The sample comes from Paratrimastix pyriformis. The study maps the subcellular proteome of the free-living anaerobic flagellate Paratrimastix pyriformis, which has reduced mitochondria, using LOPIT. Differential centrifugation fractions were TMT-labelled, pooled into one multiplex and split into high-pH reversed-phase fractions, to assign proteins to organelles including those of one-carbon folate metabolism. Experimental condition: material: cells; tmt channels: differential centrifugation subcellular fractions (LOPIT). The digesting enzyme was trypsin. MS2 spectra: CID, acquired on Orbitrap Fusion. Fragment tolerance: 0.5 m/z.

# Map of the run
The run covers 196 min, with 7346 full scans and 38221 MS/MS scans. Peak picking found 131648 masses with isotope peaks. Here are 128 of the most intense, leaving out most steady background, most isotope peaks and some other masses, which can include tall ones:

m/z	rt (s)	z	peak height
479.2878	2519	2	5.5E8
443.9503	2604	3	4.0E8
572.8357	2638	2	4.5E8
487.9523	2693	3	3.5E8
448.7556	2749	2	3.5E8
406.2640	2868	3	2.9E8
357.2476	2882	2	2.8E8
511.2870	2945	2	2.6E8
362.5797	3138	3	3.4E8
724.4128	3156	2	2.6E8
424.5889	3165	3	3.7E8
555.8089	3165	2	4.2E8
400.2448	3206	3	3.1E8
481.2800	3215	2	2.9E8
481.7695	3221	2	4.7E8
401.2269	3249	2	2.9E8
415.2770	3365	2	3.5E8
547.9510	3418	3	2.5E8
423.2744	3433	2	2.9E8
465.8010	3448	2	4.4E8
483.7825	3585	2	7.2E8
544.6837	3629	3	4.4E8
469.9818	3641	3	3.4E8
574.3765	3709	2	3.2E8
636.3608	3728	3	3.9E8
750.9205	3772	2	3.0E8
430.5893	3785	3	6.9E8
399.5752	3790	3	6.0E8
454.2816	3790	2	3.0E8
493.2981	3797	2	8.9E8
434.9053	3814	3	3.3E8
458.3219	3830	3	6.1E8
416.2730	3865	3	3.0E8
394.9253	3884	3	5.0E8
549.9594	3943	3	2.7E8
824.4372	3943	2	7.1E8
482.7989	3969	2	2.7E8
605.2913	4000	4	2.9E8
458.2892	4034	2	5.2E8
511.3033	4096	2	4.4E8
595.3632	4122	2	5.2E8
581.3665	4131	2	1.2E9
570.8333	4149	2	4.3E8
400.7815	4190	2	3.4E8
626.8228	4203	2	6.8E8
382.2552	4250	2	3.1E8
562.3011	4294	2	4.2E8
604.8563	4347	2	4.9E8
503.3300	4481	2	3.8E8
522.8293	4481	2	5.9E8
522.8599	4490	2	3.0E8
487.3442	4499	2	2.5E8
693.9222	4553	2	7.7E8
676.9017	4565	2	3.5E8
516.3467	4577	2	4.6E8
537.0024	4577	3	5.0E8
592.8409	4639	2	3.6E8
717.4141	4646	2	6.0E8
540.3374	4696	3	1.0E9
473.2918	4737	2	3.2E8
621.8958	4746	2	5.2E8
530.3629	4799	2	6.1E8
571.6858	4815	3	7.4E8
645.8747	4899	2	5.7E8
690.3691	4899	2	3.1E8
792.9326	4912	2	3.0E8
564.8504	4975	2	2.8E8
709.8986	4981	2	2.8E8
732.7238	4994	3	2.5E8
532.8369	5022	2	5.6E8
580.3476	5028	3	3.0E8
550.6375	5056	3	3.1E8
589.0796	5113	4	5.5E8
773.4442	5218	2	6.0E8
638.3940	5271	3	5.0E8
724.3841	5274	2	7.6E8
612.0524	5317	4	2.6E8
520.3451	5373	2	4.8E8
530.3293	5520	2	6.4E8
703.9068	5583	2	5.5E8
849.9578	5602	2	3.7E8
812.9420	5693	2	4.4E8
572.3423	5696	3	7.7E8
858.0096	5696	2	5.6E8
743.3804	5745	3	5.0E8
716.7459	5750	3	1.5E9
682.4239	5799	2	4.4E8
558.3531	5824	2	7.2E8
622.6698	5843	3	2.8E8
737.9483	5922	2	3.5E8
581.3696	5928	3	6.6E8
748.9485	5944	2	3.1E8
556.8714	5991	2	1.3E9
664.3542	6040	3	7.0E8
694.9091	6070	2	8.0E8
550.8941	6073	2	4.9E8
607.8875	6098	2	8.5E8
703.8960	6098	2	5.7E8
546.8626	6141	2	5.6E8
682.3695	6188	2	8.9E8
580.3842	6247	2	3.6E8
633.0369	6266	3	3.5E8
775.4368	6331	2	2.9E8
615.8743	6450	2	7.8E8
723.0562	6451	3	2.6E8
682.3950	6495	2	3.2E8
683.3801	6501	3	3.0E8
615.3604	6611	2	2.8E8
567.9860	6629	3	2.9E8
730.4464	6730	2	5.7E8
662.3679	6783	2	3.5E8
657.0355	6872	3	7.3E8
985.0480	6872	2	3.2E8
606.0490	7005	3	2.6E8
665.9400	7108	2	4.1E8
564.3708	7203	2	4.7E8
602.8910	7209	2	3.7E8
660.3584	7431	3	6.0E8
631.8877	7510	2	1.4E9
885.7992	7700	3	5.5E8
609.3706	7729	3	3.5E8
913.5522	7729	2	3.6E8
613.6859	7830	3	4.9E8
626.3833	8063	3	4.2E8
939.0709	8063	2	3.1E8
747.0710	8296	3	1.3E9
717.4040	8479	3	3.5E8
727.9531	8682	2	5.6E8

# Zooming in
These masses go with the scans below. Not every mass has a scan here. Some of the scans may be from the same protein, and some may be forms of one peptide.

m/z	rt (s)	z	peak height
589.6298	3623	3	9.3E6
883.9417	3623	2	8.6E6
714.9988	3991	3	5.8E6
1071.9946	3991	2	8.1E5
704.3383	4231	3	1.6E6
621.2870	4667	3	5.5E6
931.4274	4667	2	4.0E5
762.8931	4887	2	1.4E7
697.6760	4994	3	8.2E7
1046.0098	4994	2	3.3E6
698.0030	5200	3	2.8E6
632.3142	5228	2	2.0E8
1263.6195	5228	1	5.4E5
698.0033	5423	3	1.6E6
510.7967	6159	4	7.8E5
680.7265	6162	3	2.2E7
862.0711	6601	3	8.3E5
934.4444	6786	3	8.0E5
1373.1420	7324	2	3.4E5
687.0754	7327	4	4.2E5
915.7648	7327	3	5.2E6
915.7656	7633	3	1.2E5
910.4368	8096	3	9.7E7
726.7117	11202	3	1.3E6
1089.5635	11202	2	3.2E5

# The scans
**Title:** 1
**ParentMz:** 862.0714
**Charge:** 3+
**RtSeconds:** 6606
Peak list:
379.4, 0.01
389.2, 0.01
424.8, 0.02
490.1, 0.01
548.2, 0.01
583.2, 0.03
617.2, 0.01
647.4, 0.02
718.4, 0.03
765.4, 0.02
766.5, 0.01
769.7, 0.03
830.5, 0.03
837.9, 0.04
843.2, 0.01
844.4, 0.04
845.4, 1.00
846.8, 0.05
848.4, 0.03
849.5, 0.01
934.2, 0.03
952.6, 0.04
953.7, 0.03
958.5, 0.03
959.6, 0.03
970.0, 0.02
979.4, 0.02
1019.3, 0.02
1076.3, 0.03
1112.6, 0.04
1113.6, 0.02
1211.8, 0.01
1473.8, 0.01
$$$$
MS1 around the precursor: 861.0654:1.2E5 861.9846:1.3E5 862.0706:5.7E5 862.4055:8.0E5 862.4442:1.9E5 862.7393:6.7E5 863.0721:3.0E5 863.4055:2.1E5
Matches:
1. (+229.16)-C(+57.02)VQC(+57.02)AMC(+57.02)SFVC(+57.02)PHAVIRPY | good
From: Pyruvate:ferredoxin oxidoreductase (PAPYR_5359, A0ABQ8UHW7)
Assignments: 647.4 = y5; 718.4 = y6; 830.5 = b5-H2O; 848.4 = b5; 849.5 = b5 M+1; 934.2 = b13 2+; 952.6 = y8; 953.7 = y8 M+1; 979.4 = b6; 1019.3 = b15 2+; 1112.6 = y9; 1113.6 = y9 M+1

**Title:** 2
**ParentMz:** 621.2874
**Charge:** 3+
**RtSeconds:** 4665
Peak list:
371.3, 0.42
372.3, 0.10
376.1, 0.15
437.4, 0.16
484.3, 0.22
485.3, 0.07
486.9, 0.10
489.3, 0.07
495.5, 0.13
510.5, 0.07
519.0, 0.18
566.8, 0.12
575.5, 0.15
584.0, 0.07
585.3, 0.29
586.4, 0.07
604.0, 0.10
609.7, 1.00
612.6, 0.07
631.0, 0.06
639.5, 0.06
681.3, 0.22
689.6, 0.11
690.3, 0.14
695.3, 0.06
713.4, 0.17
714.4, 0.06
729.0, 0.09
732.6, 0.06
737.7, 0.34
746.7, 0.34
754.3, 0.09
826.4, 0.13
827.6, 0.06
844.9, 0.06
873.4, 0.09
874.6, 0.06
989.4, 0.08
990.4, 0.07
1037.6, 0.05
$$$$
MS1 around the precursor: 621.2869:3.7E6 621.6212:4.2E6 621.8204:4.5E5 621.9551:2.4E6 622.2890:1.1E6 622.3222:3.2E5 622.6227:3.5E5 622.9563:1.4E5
Matches:
1. QHENWMYC(+57.02)QTLPVR | firm
From: Pyruvate:ferredoxin oxidoreductase (PAPYR_5359, A0ABQ8UHW7)
Assignments: 371.3 = y3; 372.3 = y3 M+1; 437.4 = y7 2+; 484.3 = y4; 485.3 = y4 M+1; 495.5 = b7 2+; 519.0 = y8 2+; 575.5 = b8 2+ or y9-H2O 2+; 585.3 = y5; 586.4 = y5 M+1; 639.5 = b9 2+; 689.6 = b10 2+; 695.3 = b5; 713.4 = y6; 714.4 = y6 M+1; 737.7 = b11-H2O 2+ or b11-NH3 2+; 746.7 = b11 2+; 826.4 = b6; 827.6 = b6 M+1; 844.9 = b13 2+; 873.4 = y7; 874.6 = y7 M+1; 989.4 = b7

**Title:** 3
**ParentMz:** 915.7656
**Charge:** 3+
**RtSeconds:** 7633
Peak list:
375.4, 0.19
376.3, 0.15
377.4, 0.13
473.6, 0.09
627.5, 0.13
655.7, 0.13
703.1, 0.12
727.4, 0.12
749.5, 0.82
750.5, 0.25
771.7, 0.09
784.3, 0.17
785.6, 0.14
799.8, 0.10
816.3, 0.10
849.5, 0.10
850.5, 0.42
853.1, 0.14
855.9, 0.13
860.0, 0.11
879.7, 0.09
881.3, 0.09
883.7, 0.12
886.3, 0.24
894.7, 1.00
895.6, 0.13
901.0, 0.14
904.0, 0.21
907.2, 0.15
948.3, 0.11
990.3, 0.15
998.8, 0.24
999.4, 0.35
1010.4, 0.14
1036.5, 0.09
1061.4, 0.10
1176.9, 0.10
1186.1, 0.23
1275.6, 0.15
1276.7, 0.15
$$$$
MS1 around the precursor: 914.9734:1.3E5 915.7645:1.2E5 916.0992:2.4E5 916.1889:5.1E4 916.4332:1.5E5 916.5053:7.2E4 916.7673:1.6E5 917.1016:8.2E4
Matches:
1. (+229.16)-M(+15.99)PYFEFSGAC(+57.02)GGC(+57.02)GETPYLK(+229.16) | firm
From: Pyruvate:ferredoxin oxidoreductase (PAPYR_5359, A0ABQ8UHW7)
Assignments: 375.4 = y4 2+; 376.3 = y1; 627.5 = y9 2+; 655.7 = y10 2+; 749.5 = y4; 750.5 = y4 M+1; 771.7 = y12 2+; 784.3 = b4; 799.8 = y13 2+; 850.5 = y5; 883.7 = b14 2+; 948.3 = b15 2+; 998.8 = b16 2+; 1036.5 = y7; 1275.6 = b9; 1276.7 = b9 M+1

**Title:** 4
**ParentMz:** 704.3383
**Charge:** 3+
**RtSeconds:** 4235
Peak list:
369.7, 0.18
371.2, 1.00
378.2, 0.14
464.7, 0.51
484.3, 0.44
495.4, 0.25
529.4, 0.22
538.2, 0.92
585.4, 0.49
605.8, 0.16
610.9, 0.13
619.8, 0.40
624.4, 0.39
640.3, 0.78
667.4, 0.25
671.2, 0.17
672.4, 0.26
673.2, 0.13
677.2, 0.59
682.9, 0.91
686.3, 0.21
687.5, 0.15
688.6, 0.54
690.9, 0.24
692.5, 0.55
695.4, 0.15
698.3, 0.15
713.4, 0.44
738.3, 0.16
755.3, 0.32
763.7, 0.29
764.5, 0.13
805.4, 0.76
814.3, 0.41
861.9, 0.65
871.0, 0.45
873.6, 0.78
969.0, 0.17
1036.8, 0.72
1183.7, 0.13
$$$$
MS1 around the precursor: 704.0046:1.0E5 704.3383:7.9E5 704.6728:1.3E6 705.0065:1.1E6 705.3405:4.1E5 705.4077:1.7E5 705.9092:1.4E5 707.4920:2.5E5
Against scan 2, this peptide measures about 249.15 Da heavier. Recurring here: scan 2's y3, y4, y5, y6 and y7. Moved by the same mass, divided by the ion's charge: that scan's b7 2+ to 619.8, b10 2+ to 814.3, b11 2+ to 871.0, b13 2+ to 969.0.
Matches:
1. (+229.16)-QHENW(+3.99)M(+15.99)YC(+57.02)QTLPVR | good
From: Pyruvate:ferredoxin oxidoreductase (PAPYR_5359, A0ABQ8UHW7)
Assignments: 369.7 = b4 2+; 371.2 = y3; 484.3 = y4; 495.4 = b2; 538.2 = b6 2+; 585.4 = y5; 610.9 = b7-H2O 2+; 619.8 = b7 2+; 624.4 = b3; 690.9 = b8-H2O 2+; 695.4 = y6-H2O; 698.3 = p-H2O 3+; 713.4 = y6; 738.3 = b4; 805.4 = b10-H2O 2+; 814.3 = b10 2+; 861.9 = b11-H2O 2+; 871.0 = b11 2+; 873.6 = y7; 969.0 = b13 2+; 1183.7 = y9

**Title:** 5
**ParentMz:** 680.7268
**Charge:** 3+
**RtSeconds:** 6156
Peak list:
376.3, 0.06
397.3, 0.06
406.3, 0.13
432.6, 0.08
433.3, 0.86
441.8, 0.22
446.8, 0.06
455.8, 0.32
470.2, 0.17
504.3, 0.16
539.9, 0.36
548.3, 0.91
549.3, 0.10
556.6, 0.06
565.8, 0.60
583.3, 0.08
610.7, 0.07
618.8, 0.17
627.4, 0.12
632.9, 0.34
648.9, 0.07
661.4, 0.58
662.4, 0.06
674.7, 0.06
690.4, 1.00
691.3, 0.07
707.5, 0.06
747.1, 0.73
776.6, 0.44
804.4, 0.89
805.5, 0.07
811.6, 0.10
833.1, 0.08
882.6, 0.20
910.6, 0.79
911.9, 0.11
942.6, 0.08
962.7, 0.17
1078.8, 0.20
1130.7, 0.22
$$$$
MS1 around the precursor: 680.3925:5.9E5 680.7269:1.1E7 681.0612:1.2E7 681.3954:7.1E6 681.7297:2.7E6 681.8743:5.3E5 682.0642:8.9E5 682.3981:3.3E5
Matches:
1. (+229.16)-RGLAPSVPAWDLN(+0.98)GK(+229.16) | firm
From: Pyruvate:ferredoxin oxidoreductase (PAPYR_5359, A0ABQ8UHW7)
Assignments: 376.3 = y1; 406.3 = b6 2+; 433.3 = y2; 446.8 = b7-H2O 2+; 455.8 = b7 2+; 504.3 = b8 2+; 539.9 = b9 2+; 548.3 = y3; 549.3 = y3 M+1; 565.8 = y8 2+; 627.4 = b4; 632.9 = b10 2+; 661.4 = y4; 662.4 = y4 M+1; 690.4 = b11 2+; 747.1 = b12 2+; 776.6 = y5; 804.4 = b13 2+; 811.6 = b6; 833.1 = b14 2+; 882.6 = a7; 910.6 = b7; 962.7 = y6; 1078.8 = b9; 1130.7 = y8

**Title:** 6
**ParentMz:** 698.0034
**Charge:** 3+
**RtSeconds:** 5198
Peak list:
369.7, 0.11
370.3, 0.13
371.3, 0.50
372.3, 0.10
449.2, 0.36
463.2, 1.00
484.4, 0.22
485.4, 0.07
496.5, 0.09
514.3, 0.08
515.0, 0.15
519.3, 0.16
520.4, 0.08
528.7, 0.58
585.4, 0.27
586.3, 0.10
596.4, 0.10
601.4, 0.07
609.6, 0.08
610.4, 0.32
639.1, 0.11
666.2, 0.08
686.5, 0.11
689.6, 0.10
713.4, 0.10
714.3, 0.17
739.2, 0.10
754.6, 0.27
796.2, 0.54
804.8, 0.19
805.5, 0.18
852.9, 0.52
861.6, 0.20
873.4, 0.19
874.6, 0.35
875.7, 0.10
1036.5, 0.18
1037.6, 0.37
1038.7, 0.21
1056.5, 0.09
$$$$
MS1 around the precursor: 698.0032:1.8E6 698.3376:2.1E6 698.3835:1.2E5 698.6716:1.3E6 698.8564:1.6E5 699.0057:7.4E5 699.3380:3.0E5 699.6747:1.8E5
Compared with scan 2, this peptide measures about 230.15 Da heavier. Shared peaks include scan 2's y3, y4, y5, y6 and y7. Moved by the same mass, divided by the ion's charge: scan 2's b6 to 1056.5, b7 2+ to 610.4, b9 2+ to 754.6, b10 2+ to 804.8, b11 2+ to 861.6.
Matches:
1. (+229.16)-Q(+0.98)HENWMYC(+57.02)QTLPVR | fair
2. (+229.16)-QHEN(+0.98)WMYC(+57.02)QTLPVR | speculative
Localization is not certain.
From: Pyruvate:ferredoxin oxidoreductase (PAPYR_5359, A0ABQ8UHW7)
Assignments, assuming the first: 370.3 = b4 2+; 371.3 = y3; 372.3 = y3 M+1; 463.2 = b5 2+; 484.4 = y4; 485.4 = y4 M+1; 528.7 = b6 2+; 585.4 = y5; 586.3 = y5 M+1; 601.4 = b7-H2O 2+; 610.4 = b7 2+; 713.4 = y6; 739.2 = b4; 754.6 = b9 2+; 804.8 = b10 2+; 861.6 = b11 2+; 873.4 = y7; 1036.5 = y8; 1056.5 = b6

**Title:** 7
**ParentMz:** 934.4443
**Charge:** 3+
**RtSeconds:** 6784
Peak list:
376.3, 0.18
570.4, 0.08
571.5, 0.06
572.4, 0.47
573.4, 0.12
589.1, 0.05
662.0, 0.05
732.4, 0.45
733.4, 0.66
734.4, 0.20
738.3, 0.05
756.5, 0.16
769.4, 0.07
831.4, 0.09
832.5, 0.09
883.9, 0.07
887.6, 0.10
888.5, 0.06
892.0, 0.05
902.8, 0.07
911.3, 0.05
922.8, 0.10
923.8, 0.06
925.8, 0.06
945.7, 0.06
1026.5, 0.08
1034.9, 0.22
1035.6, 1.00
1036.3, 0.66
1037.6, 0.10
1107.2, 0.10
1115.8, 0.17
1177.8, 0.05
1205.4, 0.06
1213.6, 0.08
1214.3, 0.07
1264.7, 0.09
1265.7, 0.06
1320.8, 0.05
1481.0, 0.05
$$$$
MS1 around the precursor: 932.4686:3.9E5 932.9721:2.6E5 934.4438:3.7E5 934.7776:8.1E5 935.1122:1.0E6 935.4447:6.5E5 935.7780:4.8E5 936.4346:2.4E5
Matches:
1. (+229.16)-IQVSVMDC(+57.02)TGC(+57.02)GSC(+57.02)AN(+0.98)VC(+57.02)PVK(+229.16) | tentative
From: Pyruvate:ferredoxin oxidoreductase (PAPYR_5359, A0ABQ8UHW7), if the peptide is right
Assignments: 376.3 = y1; 570.4 = b3; 572.4 = y3; 573.4 = y3 M+1; 732.4 = y4; 756.5 = b5; 769.4 = b12 2+; 831.4 = y5; 883.9 = b14-H2O 2+; 887.6 = b6; 888.5 = b6 M+1; 1026.5 = b17-H2O 2+; 1035.6 = b17 2+; 1115.8 = b18 2+; 1213.6 = b20 2+; 1264.7 = y9; 1265.7 = y9 M+1; 1320.8 = b10

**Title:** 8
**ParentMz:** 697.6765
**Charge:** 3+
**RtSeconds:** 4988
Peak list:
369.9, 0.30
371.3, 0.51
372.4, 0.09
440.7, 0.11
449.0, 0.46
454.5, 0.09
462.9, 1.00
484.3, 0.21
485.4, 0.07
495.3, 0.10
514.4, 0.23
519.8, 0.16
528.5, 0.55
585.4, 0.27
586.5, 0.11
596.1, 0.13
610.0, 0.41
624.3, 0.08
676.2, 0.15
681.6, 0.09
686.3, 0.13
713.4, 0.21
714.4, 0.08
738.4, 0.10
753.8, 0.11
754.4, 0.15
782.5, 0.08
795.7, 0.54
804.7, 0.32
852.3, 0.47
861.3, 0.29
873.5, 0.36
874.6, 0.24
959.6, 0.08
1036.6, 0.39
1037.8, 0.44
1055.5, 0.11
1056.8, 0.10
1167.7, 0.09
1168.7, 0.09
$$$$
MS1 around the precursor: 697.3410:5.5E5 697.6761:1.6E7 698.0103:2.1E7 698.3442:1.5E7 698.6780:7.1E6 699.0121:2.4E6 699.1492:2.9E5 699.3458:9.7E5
Against scan 2, this peptide measures about 229.17 Da heavier. Shared peaks include that scan's y3, y4, y5, y6 and y7. Moved by the same mass, divided by the ion's charge: scan 2's b6 to 1055.5, b7 2+ to 610.0, b9 2+ to 753.8, b11 2+ to 861.3.
Matches:
1. (+229.16)-QHENWMYC(+57.02)QTLPVR | firm
From: Pyruvate:ferredoxin oxidoreductase (PAPYR_5359, A0ABQ8UHW7)
Assignments: 369.9 = b4 2+; 371.3 = y3; 372.4 = y3 M+1; 462.9 = b5 2+; 484.3 = y4; 485.4 = y4 M+1; 495.3 = b2; 528.5 = b6 2+; 585.4 = y5; 586.5 = y5 M+1; 610.0 = b7 2+; 624.3 = b3; 713.4 = y6; 714.4 = y6 M+1; 738.4 = b4; 753.8 = b9 2+; 804.7 = b10 2+; 861.3 = b11 2+; 873.5 = y7; 874.6 = y7 M+1; 1036.6 = y8; 1055.5 = b6; 1167.7 = y9

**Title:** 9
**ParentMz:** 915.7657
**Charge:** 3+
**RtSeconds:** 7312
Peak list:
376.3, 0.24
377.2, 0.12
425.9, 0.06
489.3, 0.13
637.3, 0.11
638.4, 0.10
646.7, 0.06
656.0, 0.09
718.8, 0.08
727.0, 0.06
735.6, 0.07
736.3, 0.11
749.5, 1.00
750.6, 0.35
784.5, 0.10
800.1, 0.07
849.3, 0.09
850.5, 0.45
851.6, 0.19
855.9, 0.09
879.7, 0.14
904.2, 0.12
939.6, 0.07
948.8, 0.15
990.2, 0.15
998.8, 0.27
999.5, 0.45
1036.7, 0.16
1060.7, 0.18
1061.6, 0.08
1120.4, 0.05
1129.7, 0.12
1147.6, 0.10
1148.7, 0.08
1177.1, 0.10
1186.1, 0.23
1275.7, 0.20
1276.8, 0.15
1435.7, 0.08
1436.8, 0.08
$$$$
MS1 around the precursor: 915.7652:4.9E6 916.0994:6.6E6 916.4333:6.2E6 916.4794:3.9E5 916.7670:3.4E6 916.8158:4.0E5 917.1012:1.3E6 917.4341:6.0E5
Same precursor as scan 3, but 5 min earlier. The peaks in common include scan 3's b9, b16 2+, y1, y4, y5, y7, y10 2+ and y13 2+.
Matches:
1. (+229.16)-M(+15.99)PYFEFSGAC(+57.02)GGC(+57.02)GETPYLK(+229.16) | firm
From: Pyruvate:ferredoxin oxidoreductase (PAPYR_5359, A0ABQ8UHW7)
Assignments: 376.3 = y1; 425.9 = y5 2+; 489.3 = y2; 637.3 = b3; 656.0 = y10 2+; 718.8 = b10 2+; 727.0 = y11-H2O 2+; 736.3 = y11 2+; 749.5 = y4; 750.6 = y4 M+1; 784.5 = b4; 800.1 = y13 2+; 850.5 = y5; 851.6 = y5 M+1; 939.6 = b15-H2O 2+; 948.8 = b15 2+; 998.8 = b16 2+; 1036.7 = y7; 1060.7 = b6; 1061.6 = b6 M+1; 1147.6 = b7; 1148.7 = b7 M+1; 1275.7 = b9; 1276.8 = b9 M+1; 1435.7 = b10; 1436.8 = b10 M+1

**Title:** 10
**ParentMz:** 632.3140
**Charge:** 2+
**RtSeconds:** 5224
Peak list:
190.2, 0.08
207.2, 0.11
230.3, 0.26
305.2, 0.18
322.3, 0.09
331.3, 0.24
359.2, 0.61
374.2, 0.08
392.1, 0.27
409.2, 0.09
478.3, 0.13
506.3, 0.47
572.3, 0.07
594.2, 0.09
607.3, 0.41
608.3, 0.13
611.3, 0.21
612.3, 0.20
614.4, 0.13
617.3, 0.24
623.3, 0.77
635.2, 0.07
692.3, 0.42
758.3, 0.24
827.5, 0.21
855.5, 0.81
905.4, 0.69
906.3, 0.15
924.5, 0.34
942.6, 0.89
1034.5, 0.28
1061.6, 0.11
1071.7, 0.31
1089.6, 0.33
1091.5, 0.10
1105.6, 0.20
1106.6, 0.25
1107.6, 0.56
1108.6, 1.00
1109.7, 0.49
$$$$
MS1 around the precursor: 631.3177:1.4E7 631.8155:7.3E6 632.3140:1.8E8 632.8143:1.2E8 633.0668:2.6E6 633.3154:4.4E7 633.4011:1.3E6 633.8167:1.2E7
Matches:
1. (+229.16)-EFEGYSFR | firm
From: Pyruvate:ferredoxin oxidoreductase (PAPYR_5359, A0ABQ8UHW7)
Assignments: 305.2 = y2-NH3; 322.3 = y2; 331.3 = a1; 359.2 = b1; 392.1 = y3-NH3; 409.2 = y3; 478.3 = a2; 506.3 = b2; 572.3 = y4; 607.3 = a3; 611.3 = y5-H2O; 617.3 = b3-H2O; 623.3 = p-H2O 2+; 635.2 = b3; 692.3 = b4; 758.3 = y6; 827.5 = a5; 855.5 = b5; 905.4 = y7; 906.3 = y7 M+1; 924.5 = b6-H2O; 942.6 = b6; 1061.6 = a7; 1089.6 = b7

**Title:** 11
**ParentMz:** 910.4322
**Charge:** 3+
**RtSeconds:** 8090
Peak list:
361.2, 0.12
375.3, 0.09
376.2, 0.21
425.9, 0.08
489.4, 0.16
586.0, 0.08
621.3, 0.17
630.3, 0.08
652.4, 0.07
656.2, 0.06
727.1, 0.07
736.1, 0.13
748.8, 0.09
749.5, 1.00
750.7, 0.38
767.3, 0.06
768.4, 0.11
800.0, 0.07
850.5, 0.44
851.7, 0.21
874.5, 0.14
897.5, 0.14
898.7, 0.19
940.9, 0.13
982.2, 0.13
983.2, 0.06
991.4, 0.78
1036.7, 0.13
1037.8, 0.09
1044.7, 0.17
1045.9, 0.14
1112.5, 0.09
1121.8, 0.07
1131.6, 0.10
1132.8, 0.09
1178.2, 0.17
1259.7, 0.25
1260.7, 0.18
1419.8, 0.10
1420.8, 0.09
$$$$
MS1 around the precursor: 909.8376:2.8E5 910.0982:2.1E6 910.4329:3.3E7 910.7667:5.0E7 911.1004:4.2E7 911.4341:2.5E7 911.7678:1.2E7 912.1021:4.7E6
Against scan 3, the neutral mass is about 16.00 Da lighter. Shared peaks include scan 3's y1, y4, y4 2+, y5, y7 and y13 2+. Moved by the same mass: scan 3's b4 to 768.4, b9 to 1259.7.
Matches:
1. (+229.16)-MPYFEFSGAC(+57.02)GGC(+57.02)GETPYLK(+229.16) | firm
From: Pyruvate:ferredoxin oxidoreductase (PAPYR_5359, A0ABQ8UHW7)
Assignments: 361.2 = b1; 375.3 = y4 2+; 376.2 = y1; 425.9 = y5 2+; 489.4 = y2; 621.3 = b3; 630.3 = b9 2+; 652.4 = y3; 656.2 = y10 2+; 727.1 = y11-H2O 2+; 736.1 = y11 2+; 749.5 = y4; 750.7 = y4 M+1; 767.3 = b12 2+; 768.4 = b4; 800.0 = y13 2+; 850.5 = y5; 851.7 = y5 M+1; 897.5 = b5; 991.4 = b16 2+; 1036.7 = y7; 1037.8 = y7 M+1; 1044.7 = b6; 1131.6 = b7; 1259.7 = b9; 1260.7 = b9 M+1; 1419.8 = b10; 1420.8 = b10 M+1

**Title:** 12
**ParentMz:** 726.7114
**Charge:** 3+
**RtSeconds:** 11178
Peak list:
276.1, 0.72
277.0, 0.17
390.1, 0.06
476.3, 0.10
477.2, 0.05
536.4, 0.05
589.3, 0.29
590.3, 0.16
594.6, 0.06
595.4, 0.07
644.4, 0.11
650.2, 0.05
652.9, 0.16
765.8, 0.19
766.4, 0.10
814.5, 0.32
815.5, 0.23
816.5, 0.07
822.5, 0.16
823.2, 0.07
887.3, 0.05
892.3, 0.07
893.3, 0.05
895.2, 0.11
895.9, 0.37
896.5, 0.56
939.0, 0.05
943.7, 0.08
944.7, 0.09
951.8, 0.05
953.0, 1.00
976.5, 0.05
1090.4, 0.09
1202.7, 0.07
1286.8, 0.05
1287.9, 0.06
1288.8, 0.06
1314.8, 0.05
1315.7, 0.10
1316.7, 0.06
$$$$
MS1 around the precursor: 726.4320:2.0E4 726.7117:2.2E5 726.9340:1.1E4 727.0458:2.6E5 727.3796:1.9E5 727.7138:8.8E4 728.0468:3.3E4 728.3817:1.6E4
Matches:
1. (+229.16)-FVLPGAPEFVNEIM(+15.99)IPC(+57.02) | good
From: Pyruvate:ferredoxin oxidoreductase (PAPYR_5359, A0ABQ8UHW7)
Assignments: 276.1 = y2; 476.3 = b2; 536.4 = y4; 589.3 = b3; 594.6 = b9 2+; 765.8 = b12 2+; 814.5 = b6; 892.3 = y7; 893.3 = y7 M+1; 895.9 = b14 2+; 951.8 = b15 2+; 1286.8 = b10

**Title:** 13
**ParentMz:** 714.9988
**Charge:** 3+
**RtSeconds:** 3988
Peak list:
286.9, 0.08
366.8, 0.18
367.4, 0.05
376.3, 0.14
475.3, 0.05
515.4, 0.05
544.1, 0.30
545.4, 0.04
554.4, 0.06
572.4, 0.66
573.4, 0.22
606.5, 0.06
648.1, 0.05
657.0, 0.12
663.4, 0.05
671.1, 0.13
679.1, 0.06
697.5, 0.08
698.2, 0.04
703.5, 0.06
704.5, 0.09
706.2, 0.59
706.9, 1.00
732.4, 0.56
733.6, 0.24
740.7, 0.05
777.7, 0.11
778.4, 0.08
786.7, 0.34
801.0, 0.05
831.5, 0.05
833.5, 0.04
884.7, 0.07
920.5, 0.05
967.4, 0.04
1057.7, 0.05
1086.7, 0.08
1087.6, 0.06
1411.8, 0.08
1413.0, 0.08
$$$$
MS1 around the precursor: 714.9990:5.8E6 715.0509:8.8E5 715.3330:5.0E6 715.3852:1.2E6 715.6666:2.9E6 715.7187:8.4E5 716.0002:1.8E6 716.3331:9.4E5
Matches:
1. (+229.16)-DC(+57.02)TGC(+57.02)GSC(+57.02)ANVC(+57.02)PVK(+229.16) | firm
From: Pyruvate:ferredoxin oxidoreductase (PAPYR_5359, A0ABQ8UHW7)
Assignments: 286.9 = y3 2+; 366.8 = y4 2+; 376.3 = y1; 475.3 = y2; 554.4 = y3-H2O; 572.4 = y3; 573.4 = y3 M+1; 606.5 = b3; 657.0 = b10 2+; 663.4 = b4; 697.5 = b11-H2O 2+; 706.2 = b11 2+; 732.4 = y4; 733.6 = y4 M+1; 777.7 = b12-H2O 2+ or b12-NH3 2+; 786.7 = b12 2+; 831.5 = y5; 884.7 = b14 2+; 967.4 = b7; 1411.8 = b11

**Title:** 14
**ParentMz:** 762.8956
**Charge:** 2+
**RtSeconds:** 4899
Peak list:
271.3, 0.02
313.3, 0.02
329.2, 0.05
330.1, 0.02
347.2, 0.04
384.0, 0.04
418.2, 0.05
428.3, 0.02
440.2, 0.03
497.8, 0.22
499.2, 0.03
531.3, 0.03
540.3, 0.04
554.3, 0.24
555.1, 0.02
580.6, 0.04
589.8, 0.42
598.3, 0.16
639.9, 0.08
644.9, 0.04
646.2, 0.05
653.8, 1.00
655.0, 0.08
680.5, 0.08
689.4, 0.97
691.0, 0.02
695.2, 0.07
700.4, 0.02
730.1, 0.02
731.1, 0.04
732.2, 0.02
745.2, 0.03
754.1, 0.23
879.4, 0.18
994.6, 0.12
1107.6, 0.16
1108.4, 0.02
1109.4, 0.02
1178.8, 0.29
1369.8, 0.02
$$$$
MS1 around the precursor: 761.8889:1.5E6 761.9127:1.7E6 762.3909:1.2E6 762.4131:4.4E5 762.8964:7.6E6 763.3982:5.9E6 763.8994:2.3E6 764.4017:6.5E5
Matches:
1. (+229.16)-VNHDAIDLAQAE | firm
From: Pyruvate:ferredoxin oxidoreductase (PAPYR_5359, A0ABQ8UHW7)
Assignments: 347.2 = y3; 418.2 = y4; 440.2 = b6 2+; 497.8 = b7 2+; 531.3 = y5; 554.3 = b8 2+; 580.6 = b3; 589.8 = b9 2+ or y11-H2O 2+; 646.2 = y6; 653.8 = b10 2+; 680.5 = b11-H2O 2+; 689.4 = b11 2+; 695.2 = b4; 754.1 = p-H2O 2+; 879.4 = b6; 994.6 = b7; 1107.6 = b8; 1178.8 = b9

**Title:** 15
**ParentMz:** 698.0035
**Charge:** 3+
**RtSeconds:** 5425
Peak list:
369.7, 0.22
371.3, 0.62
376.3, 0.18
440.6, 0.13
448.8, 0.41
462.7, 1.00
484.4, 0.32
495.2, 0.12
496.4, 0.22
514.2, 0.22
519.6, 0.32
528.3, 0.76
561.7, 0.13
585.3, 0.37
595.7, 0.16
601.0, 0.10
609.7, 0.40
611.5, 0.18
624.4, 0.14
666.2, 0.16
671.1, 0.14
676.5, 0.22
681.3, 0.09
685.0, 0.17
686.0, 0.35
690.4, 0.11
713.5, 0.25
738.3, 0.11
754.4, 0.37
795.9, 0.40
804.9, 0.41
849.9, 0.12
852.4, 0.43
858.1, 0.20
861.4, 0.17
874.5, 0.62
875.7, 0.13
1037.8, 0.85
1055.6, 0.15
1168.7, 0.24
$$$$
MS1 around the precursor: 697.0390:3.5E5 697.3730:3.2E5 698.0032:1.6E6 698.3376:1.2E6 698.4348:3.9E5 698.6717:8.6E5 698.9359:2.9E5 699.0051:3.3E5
Compared with scan 8, this peptide measures about 0.98 Da heavier. The peaks in common include that scan's b5 2+, b6, b6 2+, b7 2+, b10 2+, b11 2+, y3 and y4.
Matches:
1. (+229.16)-QHENWMYC(+57.02)Q(+0.98)TLPVR | firm
From: Pyruvate:ferredoxin oxidoreductase (PAPYR_5359, A0ABQ8UHW7)
Assignments: 369.7 = b4 2+; 371.3 = y3; 462.7 = b5 2+; 484.4 = y4; 495.2 = b2; 519.6 = y8 2+; 528.3 = b6 2+; 601.0 = b7-H2O 2+; 609.7 = b7 2+; 624.4 = b3; 738.3 = b4; 754.4 = b9 2+; 795.9 = b10-H2O 2+; 804.9 = b10 2+; 852.4 = b11-H2O 2+; 861.4 = b11 2+; 874.5 = y7; 1037.8 = y8; 1055.6 = b6; 1168.7 = y9

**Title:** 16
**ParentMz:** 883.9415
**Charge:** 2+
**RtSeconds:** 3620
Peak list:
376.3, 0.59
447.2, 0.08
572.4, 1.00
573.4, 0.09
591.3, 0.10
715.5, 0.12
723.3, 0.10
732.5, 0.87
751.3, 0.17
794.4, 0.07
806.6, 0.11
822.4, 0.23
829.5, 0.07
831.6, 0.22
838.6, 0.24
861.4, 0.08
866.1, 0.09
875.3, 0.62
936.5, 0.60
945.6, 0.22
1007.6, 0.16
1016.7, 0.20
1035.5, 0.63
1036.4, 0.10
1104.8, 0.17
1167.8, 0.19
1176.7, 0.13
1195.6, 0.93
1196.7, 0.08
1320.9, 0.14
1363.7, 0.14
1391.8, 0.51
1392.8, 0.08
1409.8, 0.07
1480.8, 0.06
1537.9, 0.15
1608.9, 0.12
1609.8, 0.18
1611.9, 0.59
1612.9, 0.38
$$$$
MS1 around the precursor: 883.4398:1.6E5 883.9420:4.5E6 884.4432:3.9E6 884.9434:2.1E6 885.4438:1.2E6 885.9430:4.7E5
Relative to scan 13, this peptide measures about 376.11 Da lighter. Recurring here: scan 13's y1, y3, y4 and y5. Moved by the same mass: scan 13's b7 to 591.3 (b4 here), b11 to 1035.5 (b8 here).
Matches:
1. (+229.16)-GC(+57.02)GSC(+57.02)ANVC(+57.02)PVK(+229.16) | firm
From: Pyruvate:ferredoxin oxidoreductase (PAPYR_5359, A0ABQ8UHW7)
Assignments: 376.3 = y1; 447.2 = b2; 572.4 = y3; 591.3 = b4; 715.5 = y4-NH3; 723.3 = a5; 732.5 = y4; 751.3 = b5; 794.4 = a6; 822.4 = b6; 831.6 = y5; 875.3 = p-H2O 2+; 936.5 = b7; 945.6 = y6; 1007.6 = a8; 1016.7 = y7; 1035.5 = b8; 1036.4 = b8 M+1; 1176.7 = y8; 1195.6 = b9; 1196.7 = b9 M+1; 1320.9 = y10; 1363.7 = a11; 1391.8 = b11; 1392.8 = b11 M+1; 1480.8 = y11

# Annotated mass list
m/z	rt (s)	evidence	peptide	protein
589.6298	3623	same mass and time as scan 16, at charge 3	(+229.16)-GC(+57.02)GSC(+57.02)ANVC(+57.02)PVK(+229.16)	Pyruvate:ferredoxin oxidoreductase (A0ABQ8UHW7)
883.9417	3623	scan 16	(+229.16)-GC(+57.02)GSC(+57.02)ANVC(+57.02)PVK(+229.16)	Pyruvate:ferredoxin oxidoreductase (A0ABQ8UHW7)
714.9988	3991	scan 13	(+229.16)-DC(+57.02)TGC(+57.02)GSC(+57.02)ANVC(+57.02)PVK(+229.16)	Pyruvate:ferredoxin oxidoreductase (A0ABQ8UHW7)
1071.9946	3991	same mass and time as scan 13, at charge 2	(+229.16)-DC(+57.02)TGC(+57.02)GSC(+57.02)ANVC(+57.02)PVK(+229.16)	Pyruvate:ferredoxin oxidoreductase (A0ABQ8UHW7)
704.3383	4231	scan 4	(+229.16)-QHENW(+3.99)M(+15.99)YC(+57.02)QTLPVR	Pyruvate:ferredoxin oxidoreductase (A0ABQ8UHW7)
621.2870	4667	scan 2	QHENWMYC(+57.02)QTLPVR	Pyruvate:ferredoxin oxidoreductase (A0ABQ8UHW7)
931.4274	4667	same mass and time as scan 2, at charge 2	QHENWMYC(+57.02)QTLPVR	Pyruvate:ferredoxin oxidoreductase (A0ABQ8UHW7)
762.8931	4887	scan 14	(+229.16)-VNHDAIDLAQAE	Pyruvate:ferredoxin oxidoreductase (A0ABQ8UHW7)
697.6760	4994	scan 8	(+229.16)-QHENWMYC(+57.02)QTLPVR	Pyruvate:ferredoxin oxidoreductase (A0ABQ8UHW7)
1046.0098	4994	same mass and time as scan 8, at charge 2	(+229.16)-QHENWMYC(+57.02)QTLPVR	Pyruvate:ferredoxin oxidoreductase (A0ABQ8UHW7)
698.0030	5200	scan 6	(+229.16)-Q(+0.98)HENWMYC(+57.02)QTLPVR (site uncertain)	Pyruvate:ferredoxin oxidoreductase (A0ABQ8UHW7)
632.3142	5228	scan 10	(+229.16)-EFEGYSFR	Pyruvate:ferredoxin oxidoreductase (A0ABQ8UHW7)
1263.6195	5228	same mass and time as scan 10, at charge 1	(+229.16)-EFEGYSFR	Pyruvate:ferredoxin oxidoreductase (A0ABQ8UHW7)
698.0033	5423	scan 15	(+229.16)-QHENWMYC(+57.02)Q(+0.98)TLPVR	Pyruvate:ferredoxin oxidoreductase (A0ABQ8UHW7)
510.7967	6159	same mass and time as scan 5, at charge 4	(+229.16)-RGLAPSVPAWDLN(+0.98)GK(+229.16)	Pyruvate:ferredoxin oxidoreductase (A0ABQ8UHW7)
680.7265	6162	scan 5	(+229.16)-RGLAPSVPAWDLN(+0.98)GK(+229.16)	Pyruvate:ferredoxin oxidoreductase (A0ABQ8UHW7)
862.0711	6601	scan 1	(+229.16)-C(+57.02)VQC(+57.02)AMC(+57.02)SFVC(+57.02)PHAVIRPY	Pyruvate:ferredoxin oxidoreductase (A0ABQ8UHW7)
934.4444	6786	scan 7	(+229.16)-IQVSVMDC(+57.02)TGC(+57.02)GSC(+57.02)AN(+0.98)VC(+57.02)PVK(+229.16) (only a guess)	Pyruvate:ferredoxin oxidoreductase (A0ABQ8UHW7), if the peptide is right
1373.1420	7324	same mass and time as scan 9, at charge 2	(+229.16)-M(+15.99)PYFEFSGAC(+57.02)GGC(+57.02)GETPYLK(+229.16)	Pyruvate:ferredoxin oxidoreductase (A0ABQ8UHW7)
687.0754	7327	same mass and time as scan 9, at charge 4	(+229.16)-M(+15.99)PYFEFSGAC(+57.02)GGC(+57.02)GETPYLK(+229.16)	Pyruvate:ferredoxin oxidoreductase (A0ABQ8UHW7)
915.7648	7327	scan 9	(+229.16)-M(+15.99)PYFEFSGAC(+57.02)GGC(+57.02)GETPYLK(+229.16)	Pyruvate:ferredoxin oxidoreductase (A0ABQ8UHW7)
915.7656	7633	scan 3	(+229.16)-M(+15.99)PYFEFSGAC(+57.02)GGC(+57.02)GETPYLK(+229.16)	Pyruvate:ferredoxin oxidoreductase (A0ABQ8UHW7)
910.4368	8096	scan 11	(+229.16)-MPYFEFSGAC(+57.02)GGC(+57.02)GETPYLK(+229.16)	Pyruvate:ferredoxin oxidoreductase (A0ABQ8UHW7)
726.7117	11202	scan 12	(+229.16)-FVLPGAPEFVNEIM(+15.99)IPC(+57.02)	Pyruvate:ferredoxin oxidoreductase (A0ABQ8UHW7)
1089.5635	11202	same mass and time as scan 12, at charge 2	(+229.16)-FVLPGAPEFVNEIM(+15.99)IPC(+57.02)	Pyruvate:ferredoxin oxidoreductase (A0ABQ8UHW7)

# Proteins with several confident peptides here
- Scans 1, 2, 3, 4, 5, 6, 8, 9, 10, 11, 12, 13, 14, 15 and 16: 9 peptides of Pyruvate:ferredoxin oxidoreductase (PAPYR_5359, A0ABQ8UHW7). These scans cover residues 599-610, 629-645, 677-710, 735-742, 749-763, 776-789 and 809-828 of its 1200 residues. Scan 7 may belong here too.